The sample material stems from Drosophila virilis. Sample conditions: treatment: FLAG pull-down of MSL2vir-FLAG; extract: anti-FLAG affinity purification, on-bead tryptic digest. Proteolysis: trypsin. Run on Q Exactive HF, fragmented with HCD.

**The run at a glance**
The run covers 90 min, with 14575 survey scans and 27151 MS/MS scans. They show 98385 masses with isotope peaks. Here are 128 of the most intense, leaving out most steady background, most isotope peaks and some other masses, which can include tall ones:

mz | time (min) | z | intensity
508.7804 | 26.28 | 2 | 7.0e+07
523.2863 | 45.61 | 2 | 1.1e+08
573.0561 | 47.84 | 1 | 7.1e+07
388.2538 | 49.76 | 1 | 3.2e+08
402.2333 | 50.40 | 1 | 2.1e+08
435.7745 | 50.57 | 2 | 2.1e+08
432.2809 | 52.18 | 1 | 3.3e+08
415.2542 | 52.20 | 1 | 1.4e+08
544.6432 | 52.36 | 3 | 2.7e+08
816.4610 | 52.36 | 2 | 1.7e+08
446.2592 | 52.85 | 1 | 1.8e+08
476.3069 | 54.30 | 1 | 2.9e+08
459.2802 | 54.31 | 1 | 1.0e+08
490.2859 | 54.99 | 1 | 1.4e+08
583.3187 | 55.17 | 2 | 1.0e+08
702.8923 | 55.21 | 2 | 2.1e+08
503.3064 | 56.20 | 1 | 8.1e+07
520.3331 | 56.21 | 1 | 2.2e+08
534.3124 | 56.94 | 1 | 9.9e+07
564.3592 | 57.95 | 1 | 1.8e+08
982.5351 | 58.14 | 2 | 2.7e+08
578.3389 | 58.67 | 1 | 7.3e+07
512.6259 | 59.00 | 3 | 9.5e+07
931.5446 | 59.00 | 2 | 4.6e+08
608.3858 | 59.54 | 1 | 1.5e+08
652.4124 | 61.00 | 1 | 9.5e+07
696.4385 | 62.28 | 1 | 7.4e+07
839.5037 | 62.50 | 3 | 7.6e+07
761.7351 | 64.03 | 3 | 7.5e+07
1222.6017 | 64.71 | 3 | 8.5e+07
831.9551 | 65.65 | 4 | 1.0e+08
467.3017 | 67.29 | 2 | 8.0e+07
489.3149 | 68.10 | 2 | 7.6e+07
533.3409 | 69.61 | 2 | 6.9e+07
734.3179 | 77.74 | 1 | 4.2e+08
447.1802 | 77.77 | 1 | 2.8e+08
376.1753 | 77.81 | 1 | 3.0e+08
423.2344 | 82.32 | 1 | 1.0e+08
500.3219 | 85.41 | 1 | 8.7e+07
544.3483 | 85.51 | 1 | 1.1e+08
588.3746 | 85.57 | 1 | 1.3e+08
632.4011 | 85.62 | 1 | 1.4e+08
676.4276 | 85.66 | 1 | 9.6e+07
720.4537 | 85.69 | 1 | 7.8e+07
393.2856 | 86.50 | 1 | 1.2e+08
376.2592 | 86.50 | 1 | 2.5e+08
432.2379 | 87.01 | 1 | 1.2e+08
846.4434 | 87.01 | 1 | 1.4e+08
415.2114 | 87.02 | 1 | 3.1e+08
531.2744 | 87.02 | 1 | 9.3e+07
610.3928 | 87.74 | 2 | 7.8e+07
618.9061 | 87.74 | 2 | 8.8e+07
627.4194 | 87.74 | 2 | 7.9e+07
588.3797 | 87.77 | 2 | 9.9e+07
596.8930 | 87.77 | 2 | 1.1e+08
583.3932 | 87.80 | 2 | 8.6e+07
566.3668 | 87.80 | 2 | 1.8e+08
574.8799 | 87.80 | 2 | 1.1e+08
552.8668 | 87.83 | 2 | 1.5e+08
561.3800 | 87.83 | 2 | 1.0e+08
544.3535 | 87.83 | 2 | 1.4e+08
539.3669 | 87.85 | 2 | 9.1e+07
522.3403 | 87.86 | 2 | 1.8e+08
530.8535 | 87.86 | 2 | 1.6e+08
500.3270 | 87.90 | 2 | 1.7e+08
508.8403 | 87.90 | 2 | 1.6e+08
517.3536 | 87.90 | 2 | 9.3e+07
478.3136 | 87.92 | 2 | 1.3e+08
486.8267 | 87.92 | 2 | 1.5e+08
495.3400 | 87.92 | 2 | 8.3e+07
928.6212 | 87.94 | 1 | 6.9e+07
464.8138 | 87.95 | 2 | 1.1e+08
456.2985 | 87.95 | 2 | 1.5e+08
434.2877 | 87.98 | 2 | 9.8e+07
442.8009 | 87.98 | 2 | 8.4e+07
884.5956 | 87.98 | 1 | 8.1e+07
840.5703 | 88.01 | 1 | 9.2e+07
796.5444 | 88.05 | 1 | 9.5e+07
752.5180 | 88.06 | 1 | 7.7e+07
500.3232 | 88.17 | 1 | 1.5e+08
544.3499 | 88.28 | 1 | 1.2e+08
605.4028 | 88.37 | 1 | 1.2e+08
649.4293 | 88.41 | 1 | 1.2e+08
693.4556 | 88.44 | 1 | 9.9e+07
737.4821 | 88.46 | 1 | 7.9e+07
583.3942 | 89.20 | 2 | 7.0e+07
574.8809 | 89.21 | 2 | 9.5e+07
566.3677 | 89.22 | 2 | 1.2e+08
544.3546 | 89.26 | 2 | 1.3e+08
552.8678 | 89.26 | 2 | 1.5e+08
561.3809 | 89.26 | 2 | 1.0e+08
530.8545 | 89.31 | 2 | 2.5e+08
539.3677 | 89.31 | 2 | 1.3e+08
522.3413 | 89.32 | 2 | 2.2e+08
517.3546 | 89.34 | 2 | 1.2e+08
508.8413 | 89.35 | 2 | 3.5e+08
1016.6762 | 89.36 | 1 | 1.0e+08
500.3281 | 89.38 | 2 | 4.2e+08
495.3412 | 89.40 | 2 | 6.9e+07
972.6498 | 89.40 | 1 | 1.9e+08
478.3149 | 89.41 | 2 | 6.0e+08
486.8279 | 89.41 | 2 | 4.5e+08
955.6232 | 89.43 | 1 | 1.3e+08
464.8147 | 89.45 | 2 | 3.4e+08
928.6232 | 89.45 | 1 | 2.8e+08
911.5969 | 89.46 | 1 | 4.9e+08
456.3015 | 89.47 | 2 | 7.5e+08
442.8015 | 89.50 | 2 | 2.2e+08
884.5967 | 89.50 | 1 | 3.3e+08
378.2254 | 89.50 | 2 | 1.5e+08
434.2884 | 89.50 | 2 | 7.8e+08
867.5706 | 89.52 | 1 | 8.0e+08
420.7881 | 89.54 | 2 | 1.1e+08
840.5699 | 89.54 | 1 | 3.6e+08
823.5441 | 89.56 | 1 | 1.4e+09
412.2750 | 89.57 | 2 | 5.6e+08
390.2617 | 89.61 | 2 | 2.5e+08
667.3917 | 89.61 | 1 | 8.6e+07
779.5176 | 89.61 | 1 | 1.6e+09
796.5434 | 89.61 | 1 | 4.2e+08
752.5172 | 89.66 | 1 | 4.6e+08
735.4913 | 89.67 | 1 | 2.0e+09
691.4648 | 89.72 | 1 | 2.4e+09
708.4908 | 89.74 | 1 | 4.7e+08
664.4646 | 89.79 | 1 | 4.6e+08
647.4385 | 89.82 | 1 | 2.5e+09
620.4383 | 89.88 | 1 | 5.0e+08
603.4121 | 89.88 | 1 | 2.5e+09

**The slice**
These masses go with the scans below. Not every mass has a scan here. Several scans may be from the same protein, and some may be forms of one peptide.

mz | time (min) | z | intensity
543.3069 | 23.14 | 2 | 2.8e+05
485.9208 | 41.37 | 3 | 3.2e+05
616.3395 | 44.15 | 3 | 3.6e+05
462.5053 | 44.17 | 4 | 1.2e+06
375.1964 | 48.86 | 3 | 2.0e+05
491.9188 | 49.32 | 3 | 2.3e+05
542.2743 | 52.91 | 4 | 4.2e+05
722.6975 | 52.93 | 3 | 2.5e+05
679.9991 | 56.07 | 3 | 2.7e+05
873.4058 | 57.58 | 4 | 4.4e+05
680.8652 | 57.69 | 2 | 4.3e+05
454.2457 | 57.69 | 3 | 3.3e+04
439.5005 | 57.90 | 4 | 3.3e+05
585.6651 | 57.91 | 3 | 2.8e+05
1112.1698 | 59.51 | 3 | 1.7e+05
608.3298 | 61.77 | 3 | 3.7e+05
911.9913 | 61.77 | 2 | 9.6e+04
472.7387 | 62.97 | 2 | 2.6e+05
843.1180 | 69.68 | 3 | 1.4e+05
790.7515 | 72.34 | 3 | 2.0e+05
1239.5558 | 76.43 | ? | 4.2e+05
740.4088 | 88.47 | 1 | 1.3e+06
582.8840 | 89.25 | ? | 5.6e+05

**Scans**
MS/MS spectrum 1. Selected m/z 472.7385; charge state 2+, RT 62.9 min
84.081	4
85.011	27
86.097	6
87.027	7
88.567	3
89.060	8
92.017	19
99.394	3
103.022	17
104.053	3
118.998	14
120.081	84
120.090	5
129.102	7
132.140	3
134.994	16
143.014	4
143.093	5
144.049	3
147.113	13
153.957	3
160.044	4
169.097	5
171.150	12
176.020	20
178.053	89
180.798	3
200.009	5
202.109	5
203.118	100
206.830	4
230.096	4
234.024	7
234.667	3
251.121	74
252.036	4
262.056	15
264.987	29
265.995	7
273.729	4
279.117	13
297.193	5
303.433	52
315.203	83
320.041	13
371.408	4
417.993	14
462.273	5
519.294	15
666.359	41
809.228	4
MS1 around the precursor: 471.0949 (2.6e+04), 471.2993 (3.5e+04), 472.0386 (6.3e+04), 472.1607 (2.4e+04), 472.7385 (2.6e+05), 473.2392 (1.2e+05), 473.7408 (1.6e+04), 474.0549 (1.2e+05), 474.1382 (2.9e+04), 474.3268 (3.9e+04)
Putative peptide: FMFGFPAK (prob. 0.99)
What each peak is: imm K-NH3 (84.081) | imm M (104.053) | imm F (120.081) | y1-H2O (129.102) | y1 (147.113) | a2 (251.121) | b2 (279.117) | y3-H2O (297.193) | y3 (315.203) | y4 (462.273) | y5 (519.294) | y6 (666.359)

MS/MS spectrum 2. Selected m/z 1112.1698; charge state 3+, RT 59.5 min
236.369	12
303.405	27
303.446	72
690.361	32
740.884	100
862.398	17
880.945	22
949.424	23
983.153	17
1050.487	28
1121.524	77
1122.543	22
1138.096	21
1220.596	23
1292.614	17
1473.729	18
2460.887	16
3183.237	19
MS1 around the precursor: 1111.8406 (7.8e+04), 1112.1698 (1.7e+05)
Putative peptide: QREPAYNFMSAGNNSSSEAAVATSGDLPMSSR selected as M+2 (prob. 0.45)
What each peak is: y6 (690.361) | y8 (862.398) | y9 (949.424) | y10 (1050.487) | y11 (1121.524) | y12 (1220.596)

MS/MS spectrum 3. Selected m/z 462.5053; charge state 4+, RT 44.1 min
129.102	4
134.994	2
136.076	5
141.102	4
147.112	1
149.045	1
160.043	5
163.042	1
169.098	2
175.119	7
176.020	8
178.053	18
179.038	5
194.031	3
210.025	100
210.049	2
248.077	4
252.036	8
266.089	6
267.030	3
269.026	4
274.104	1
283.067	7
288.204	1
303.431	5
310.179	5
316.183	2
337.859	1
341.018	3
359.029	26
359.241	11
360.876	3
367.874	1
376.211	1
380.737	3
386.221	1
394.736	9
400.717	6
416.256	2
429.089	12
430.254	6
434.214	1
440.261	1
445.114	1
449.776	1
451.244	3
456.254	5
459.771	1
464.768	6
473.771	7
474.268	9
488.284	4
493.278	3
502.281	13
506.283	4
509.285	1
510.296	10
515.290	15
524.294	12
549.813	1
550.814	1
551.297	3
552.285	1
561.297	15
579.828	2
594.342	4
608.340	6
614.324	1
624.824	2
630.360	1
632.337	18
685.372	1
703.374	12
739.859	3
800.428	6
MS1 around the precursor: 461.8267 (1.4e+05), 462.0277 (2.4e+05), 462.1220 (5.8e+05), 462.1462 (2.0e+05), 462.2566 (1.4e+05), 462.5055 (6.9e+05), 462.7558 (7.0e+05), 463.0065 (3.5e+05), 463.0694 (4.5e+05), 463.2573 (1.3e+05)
Putative peptide: RRPQLHASTPAASDALR (prob. 0.99)
What each peak is: y1 (175.119) | int. ASD (274.104) | y2 (288.204) | b8+++ (316.183) | y3 (359.241) | b6-NH3++ (386.221) | b6++ (394.736) | y8++ (400.717) | b7++ (430.254) | y9++ (451.244) | y4-H2O (456.254) | b8-H2O++ (464.768) | b8++ (473.771) | y4 (474.268) | b9-H2O++ (515.290) | b9++ (524.294) | y5 (561.297) | b11++ (608.340) | y6-H2O (614.324) | y6 (632.337) | y7 (703.374) | y8 (800.428)

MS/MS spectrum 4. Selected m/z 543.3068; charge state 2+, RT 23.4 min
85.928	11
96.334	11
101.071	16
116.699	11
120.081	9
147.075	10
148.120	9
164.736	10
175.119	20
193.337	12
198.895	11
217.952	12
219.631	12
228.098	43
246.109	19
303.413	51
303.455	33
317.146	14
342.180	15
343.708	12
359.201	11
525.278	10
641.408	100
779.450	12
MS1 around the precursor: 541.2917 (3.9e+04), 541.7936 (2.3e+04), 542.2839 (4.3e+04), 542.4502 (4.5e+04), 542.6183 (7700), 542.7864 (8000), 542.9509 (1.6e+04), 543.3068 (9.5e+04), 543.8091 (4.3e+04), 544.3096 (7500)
Putative peptide: SSAAQPLQKR (prob. 0.90)
What each peak is: imm Q (101.071) | a2 (147.075) | y1 (175.119) | b3-H2O (228.098) | b3 (246.109) | b4 (317.146) | y5 (641.408)

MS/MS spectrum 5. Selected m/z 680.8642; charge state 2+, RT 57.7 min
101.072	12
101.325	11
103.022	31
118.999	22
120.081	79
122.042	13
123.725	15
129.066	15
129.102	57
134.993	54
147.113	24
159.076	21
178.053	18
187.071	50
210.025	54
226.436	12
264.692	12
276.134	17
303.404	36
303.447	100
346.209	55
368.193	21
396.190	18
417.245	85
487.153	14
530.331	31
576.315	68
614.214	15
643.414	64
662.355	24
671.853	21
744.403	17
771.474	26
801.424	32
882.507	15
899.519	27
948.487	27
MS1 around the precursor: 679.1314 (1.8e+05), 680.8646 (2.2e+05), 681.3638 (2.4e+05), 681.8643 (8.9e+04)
Putative peptide: ADAGFQQLIAAQK (prob. 0.99)
What each peak is: imm Q (101.072) | imm F (120.081) | int. AG (129.066) | y1-H2O (129.102) | y1 (147.113) | a2 (159.076) | b2 (187.071) | int. FQ (276.134) | y3 (346.209) | y4 (417.245) | y5 (530.331) | y6 (643.414) | prec-H2O++ (671.853) | y7 (771.474) | y8-NH3 (882.507)

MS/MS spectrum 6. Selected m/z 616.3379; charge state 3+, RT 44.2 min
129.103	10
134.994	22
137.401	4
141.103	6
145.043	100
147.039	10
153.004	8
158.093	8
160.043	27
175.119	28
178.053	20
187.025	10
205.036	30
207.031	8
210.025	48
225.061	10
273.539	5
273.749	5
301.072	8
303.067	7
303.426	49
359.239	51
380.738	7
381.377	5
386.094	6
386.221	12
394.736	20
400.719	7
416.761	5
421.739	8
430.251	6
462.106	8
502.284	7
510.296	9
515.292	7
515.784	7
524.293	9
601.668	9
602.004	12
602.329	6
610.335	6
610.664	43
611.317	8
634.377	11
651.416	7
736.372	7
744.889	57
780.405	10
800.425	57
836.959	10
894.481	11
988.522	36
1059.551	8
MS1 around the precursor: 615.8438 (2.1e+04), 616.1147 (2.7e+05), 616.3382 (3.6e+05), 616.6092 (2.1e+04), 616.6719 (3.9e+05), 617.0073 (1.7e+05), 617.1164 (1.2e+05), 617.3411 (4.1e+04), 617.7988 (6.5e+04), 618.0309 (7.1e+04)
Same neutral mass as scan 3, at another charge and at about the same time. The peaks in common include that scan's b6++, b7++, b9++, y1, y3, y8 and y8++.
Putative peptide: RRPQLHASTPAASDALR (prob. 0.90)
What each peak is: y1-NH3 (158.093) | y1 (175.119) | y3 (359.239) | b6-NH3++ (386.221) | b6++ (394.736) | y8++ (400.719) | b7-NH3++ (421.739) | b7++ (430.251) | b9-H2O++ (515.292) | b9-NH3++ (515.784) | b9++ (524.293) | prec-H2O+++ (610.335) | prec-NH3+++ (610.664) | b5-NH3 (634.377) | b5 (651.416) | b14-NH3++ (736.372) | b14++ (744.889) | b15++ (780.405) | y8 (800.425) | b16++ (836.959) | y10 (988.522) | y11 (1059.551)

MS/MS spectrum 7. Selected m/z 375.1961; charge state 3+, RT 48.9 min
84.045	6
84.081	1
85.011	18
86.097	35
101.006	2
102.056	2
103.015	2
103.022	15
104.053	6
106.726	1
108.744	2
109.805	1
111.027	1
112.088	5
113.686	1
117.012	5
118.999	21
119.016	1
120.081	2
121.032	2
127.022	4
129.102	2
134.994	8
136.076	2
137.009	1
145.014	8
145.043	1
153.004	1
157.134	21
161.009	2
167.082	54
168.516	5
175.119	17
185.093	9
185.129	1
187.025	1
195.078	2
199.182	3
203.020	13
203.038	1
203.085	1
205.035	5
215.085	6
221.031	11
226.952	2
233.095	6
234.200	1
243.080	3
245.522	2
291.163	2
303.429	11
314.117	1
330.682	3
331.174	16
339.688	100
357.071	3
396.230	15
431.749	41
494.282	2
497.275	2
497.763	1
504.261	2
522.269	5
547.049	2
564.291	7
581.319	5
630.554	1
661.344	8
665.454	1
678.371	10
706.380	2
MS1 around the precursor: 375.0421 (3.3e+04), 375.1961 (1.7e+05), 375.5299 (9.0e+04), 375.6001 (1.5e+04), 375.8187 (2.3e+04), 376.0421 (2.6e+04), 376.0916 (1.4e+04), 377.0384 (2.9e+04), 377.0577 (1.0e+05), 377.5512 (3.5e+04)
Putative peptide: EMALPSYRR selected as M+1 (prob. 0.99)
What each peak is: imm E-H2O (84.045) | imm L/I (86.097) | a1 (102.056) | imm M (104.053) | imm R-NH3 (112.088) | imm Y (136.076) | int. AL-CO (157.134) | int. PS-H2O (167.082) | y1 (175.119) | int. PS (185.093) | int. AL (185.129) | int. MA (203.085) | a2 (233.095) | b2-H2O (243.080) | y4++ (291.163) | b3-H2O (314.117) | y5-H2O++ (330.682) | y5-NH3++ (331.174) | y5++ (339.688) | y6++ (396.230) | y7++ (431.749) | y3 (494.282) | y8++ (497.275) | int. PSYR (504.261) | y4-NH3 (564.291) | y4 (581.319) | y5-NH3 (661.344) | y5 (678.371)

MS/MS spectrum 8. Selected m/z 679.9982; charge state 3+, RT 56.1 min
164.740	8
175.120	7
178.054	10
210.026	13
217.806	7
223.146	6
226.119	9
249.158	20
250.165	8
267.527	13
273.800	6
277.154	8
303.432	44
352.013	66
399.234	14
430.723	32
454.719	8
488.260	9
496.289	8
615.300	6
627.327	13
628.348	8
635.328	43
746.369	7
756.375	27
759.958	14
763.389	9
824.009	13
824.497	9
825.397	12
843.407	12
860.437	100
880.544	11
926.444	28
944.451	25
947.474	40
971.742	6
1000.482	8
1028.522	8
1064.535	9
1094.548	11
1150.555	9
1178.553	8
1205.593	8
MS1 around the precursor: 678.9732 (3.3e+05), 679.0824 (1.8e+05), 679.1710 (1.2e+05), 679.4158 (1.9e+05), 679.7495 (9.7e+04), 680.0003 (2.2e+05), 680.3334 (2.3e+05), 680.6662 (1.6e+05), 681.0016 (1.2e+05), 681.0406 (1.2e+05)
Putative peptide: RIEPMESTFSPQFNAQR (prob. 0.99)
What each peak is: y1 (175.120) | int. PQ (226.119) | b3 (399.234) | y7++ (430.723) | y4 (488.260) | b4 (496.289) | b5 (627.327) | y5 (635.328) | y6-NH3 (746.369) | b6 (756.375) | y6 (763.389) | b7-H2O (825.397) | b7 (843.407) | y7 (860.437) | b8-H2O (926.444) | b8 (944.451) | y8 (947.474) | y9 (1094.548) | a10 (1150.555) | b10 (1178.553)

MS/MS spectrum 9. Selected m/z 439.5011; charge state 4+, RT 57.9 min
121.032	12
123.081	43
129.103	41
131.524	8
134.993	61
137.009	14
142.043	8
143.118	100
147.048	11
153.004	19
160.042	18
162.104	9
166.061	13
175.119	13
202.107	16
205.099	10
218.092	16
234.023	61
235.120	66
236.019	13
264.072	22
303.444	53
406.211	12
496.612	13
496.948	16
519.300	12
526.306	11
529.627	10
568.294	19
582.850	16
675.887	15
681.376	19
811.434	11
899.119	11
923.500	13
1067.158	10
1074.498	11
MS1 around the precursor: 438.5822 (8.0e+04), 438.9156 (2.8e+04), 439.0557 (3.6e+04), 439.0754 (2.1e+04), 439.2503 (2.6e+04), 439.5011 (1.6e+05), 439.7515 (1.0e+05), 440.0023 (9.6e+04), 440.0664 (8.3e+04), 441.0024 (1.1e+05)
Putative peptide: GLPHWLKLELQQHR (prob. 0.99)
What each peak is: a2 (143.118) | y1 (175.119) | y11+++ (496.612) | y11+++ isotope (496.948) | y8++ (526.306) | y4 (568.294) | y9++ (582.850) | y10++ (675.887) | y5 (681.376) | y7 (923.500)

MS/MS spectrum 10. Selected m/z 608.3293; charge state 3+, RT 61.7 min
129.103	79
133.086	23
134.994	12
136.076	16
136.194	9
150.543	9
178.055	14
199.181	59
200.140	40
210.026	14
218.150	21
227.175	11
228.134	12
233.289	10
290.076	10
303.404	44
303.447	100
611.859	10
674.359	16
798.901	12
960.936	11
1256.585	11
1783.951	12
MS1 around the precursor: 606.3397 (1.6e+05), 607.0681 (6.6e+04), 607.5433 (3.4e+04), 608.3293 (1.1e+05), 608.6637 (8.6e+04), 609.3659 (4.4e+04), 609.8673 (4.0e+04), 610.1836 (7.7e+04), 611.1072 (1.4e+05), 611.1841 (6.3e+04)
Putative peptide: ILNLLENHTTPLMDAK (prob. 0.90)
What each peak is: y1-H2O (129.103) | a2 (199.181) | y2-H2O (200.140) | y2 (218.150) | b2 (227.175) | y6 (674.359) | y14++ (798.901) | y11 (1256.585)

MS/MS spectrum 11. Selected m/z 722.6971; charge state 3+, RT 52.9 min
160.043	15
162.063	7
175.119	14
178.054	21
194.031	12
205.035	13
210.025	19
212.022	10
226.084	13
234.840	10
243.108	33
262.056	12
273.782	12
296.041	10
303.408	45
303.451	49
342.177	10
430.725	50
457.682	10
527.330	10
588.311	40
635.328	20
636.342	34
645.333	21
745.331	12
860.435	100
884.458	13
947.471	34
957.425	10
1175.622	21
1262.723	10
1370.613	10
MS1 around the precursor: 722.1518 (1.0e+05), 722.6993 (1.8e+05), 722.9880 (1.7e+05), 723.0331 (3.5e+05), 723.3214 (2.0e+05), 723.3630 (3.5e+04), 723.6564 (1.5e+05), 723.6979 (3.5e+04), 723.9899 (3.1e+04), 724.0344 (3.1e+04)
Against scan 8, the neutral mass is about 128.10 Da heavier. Shared peaks include scan 8's y1, y5, y7, y7++ and y8. Shifted by that mass: scan 8's b3 to 527.330 (b4 here), b6 to 884.458 (b7 here).
Putative peptide: KRIEPMESTFSPQFNAQR (prob. 0.90)
What each peak is: y1 (175.119) | y7++ (430.725) | b4 (527.330) | y5 (635.328) | y7 (860.435) | b7 (884.458) | y8 (947.471)

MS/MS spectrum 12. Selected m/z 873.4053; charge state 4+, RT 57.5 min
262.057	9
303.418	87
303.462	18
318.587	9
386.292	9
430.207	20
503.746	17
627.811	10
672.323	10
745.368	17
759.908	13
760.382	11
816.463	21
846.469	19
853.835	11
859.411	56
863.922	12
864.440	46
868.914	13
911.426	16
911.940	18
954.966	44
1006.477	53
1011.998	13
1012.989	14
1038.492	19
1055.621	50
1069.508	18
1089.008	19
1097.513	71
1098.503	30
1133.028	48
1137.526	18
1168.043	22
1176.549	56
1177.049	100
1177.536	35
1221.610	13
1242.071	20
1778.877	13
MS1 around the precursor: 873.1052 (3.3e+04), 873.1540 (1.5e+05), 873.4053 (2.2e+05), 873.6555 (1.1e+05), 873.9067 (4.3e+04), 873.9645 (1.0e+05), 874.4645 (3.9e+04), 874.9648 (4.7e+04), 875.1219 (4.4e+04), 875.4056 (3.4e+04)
Putative peptide: QREPAYNFMSAGNNSSSEAAVATSGDLPMSSRR selected as M+2 (prob. 0.90)
What each peak is: b7++ (430.207) | b8++ (503.746) | b6 (745.368) | y7 (846.469) | b7 (859.411) | y19++ (954.966) | b8 (1006.477) | y20++ (1011.998) | y22-NH3++ (1089.008) | y22++ (1097.513) | y23++ (1133.028) | b9 (1137.526) | y24-NH3++ (1168.043) | y24++ (1176.549) | y24++ isotope (1177.049) | y25++ (1242.071)

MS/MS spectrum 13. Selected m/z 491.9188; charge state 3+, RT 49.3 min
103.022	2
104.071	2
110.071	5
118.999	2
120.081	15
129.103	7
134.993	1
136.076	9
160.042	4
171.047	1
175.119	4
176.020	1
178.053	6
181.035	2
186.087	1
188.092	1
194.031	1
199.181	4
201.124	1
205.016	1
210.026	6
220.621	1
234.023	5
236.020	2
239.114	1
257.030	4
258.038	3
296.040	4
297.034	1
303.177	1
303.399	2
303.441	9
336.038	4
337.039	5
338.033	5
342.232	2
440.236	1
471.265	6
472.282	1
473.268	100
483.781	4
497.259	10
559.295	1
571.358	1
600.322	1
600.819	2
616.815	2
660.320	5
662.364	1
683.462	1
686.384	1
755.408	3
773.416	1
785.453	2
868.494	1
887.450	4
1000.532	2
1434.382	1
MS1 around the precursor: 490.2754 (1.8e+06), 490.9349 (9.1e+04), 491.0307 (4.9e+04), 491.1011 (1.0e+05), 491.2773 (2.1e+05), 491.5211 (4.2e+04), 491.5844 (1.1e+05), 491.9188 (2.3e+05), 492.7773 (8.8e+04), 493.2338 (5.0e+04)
Putative peptide: FSTHLNLYGHQR selected as M+1 (prob. 0.98)
What each peak is: imm H (110.071) | imm F (120.081) | imm Y (136.076) | y1 (175.119) | y3++ (220.621) | y2 (303.177) | y3 (440.236) | y4 (497.259) | y5 (660.320) | y7 (887.450) | y8 (1000.532)

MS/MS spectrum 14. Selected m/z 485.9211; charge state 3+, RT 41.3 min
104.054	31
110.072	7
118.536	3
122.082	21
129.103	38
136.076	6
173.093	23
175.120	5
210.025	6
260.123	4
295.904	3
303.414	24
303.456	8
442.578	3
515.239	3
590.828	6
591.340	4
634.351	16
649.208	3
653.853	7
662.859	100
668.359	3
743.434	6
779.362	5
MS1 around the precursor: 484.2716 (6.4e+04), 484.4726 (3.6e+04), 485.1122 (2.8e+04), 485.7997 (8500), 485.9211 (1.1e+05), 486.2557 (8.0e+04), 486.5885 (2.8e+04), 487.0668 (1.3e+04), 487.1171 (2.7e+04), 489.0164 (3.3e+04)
Putative peptide: MGSTLREHQLQR (prob. 0.90)
What each peak is: imm M (104.054) | imm H (110.072) | y1 (175.120) | y9++ (590.828) | y10++ (634.351) | y11-H2O++ (653.853) | y11++ (662.859)

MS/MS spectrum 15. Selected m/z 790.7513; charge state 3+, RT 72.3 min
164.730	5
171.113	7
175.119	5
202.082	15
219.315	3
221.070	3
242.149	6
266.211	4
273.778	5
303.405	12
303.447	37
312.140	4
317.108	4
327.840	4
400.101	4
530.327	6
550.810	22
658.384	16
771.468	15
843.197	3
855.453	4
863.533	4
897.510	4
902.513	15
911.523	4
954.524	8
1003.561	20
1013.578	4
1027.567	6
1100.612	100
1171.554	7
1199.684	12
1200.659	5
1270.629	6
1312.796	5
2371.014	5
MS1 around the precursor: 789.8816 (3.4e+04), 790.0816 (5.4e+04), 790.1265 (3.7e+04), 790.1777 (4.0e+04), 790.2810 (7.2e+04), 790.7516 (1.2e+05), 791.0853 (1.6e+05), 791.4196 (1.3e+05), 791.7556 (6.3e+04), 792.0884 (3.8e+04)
Putative peptide: NSDPDNSSKLLVPTMLQLLER (prob. 0.99)
What each peak is: y1 (175.119) | b2 (202.082) | int. LQ (242.149) | b3 (317.108) | y4 (530.327) | y9++ (550.810) | y5 (658.384) | y6 (771.468) | y7 (902.513) | y8 (1003.561) | y18++ (1027.567) | y9 (1100.612) | b11 (1171.554) | y10 (1199.684) | b12 (1270.629)

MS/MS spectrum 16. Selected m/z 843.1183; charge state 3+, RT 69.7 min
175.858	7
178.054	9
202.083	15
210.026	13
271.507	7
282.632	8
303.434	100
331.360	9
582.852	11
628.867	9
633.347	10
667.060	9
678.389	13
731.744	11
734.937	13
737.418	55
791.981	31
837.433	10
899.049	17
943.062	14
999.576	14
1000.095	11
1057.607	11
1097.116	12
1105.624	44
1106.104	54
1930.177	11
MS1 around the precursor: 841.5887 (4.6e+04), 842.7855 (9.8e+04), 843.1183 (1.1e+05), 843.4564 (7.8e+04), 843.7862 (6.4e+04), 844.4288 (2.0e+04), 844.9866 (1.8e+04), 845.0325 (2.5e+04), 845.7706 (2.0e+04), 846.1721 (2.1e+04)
Putative peptide: NSDPDNSSKLLVPTMLQLLERR selected as M+1 (prob. 0.90)
What each peak is: b2 (202.083) | y10++ (628.867) | y11++ (678.389) | y12++ (734.937) | y19+++ (737.418) | y15++ (899.049) | y17++ (999.576) | y19-NH3++ (1097.116) | y19++ (1105.624)

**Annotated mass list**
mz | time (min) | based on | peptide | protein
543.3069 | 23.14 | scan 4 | SSAAQPLQKR | Nuclear pore complex protein Nup153 (B4MEH1)
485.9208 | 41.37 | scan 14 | MGSTLREHQLQR | Nuclear pore complex protein Nup153 (B4MEH1)
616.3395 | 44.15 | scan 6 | RRPQLHASTPAASDALR | Nuclear pore complex protein Nup153 (B4MEH1)
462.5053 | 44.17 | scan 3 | RRPQLHASTPAASDALR | Nuclear pore complex protein Nup153 (B4MEH1)
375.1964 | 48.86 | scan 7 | EMALPSYRR selected as M+1 | Nuclear pore complex protein Nup153 (B4MEH1)
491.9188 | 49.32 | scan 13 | FSTHLNLYGHQR selected as M+1 | Nuclear pore complex protein Nup153 (B4MEH1)
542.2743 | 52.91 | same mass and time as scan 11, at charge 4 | KRIEPMESTFSPQFNAQR | Nuclear pore complex protein Nup153 (B4MEH1)
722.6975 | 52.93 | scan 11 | KRIEPMESTFSPQFNAQR | Nuclear pore complex protein Nup153 (B4MEH1)
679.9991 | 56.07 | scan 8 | RIEPMESTFSPQFNAQR | Nuclear pore complex protein Nup153 (B4MEH1)
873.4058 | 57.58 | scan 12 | QREPAYNFMSAGNNSSSEAAVATSGDLPMSSRR selected as M+2 | Nuclear pore complex protein Nup153 (B4MEH1)
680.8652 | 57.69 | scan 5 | ADAGFQQLIAAQK | Nuclear pore complex protein Nup153 (B4MEH1)
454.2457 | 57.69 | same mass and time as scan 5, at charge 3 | ADAGFQQLIAAQK | Nuclear pore complex protein Nup153 (B4MEH1)
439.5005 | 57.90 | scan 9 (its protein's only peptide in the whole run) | GLPHWLKLELQQHR | LRRCT domain-containing protein (B4LQH4) (rests on one peptide)
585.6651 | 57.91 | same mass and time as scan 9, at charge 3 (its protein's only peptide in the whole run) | GLPHWLKLELQQHR | LRRCT domain-containing protein (B4LQH4) (rests on one peptide)
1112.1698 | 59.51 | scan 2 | QREPAYNFMSAGNNSSSEAAVATSGDLPMSSR selected as M+2 (only a guess) | Nuclear pore complex protein Nup153 (B4MEH1), if the peptide is right
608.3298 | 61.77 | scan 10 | ILNLLENHTTPLMDAK | Nuclear pore complex protein Nup153 (B4MEH1)
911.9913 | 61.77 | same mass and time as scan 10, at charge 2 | ILNLLENHTTPLMDAK | Nuclear pore complex protein Nup153 (B4MEH1)
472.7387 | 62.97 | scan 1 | FMFGFPAK | Nuclear pore complex protein Nup153 (B4MEH1)
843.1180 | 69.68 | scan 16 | NSDPDNSSKLLVPTMLQLLERR selected as M+1 | Nuclear pore complex protein Nup153 (B4MEH1)
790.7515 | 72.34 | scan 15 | NSDPDNSSKLLVPTMLQLLER | Nuclear pore complex protein Nup153 (B4MEH1)
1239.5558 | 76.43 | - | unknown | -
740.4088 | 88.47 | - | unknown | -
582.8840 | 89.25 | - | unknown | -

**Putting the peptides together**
- Scans 1, 3, 4, 5, 6, 7, 8, 10, 11, 12, 13, 14, 15 and 16: 13 peptides of Nuclear pore complex protein Nup153 (Dvir\GJ14813, B4MEH1). These scans cover residues 173-217, 225-269, 281-289, 543-558, 560-571, 606-627, 1056-1068 and 1112-1119 of its 1322 residues. Scan 2 may belong here too.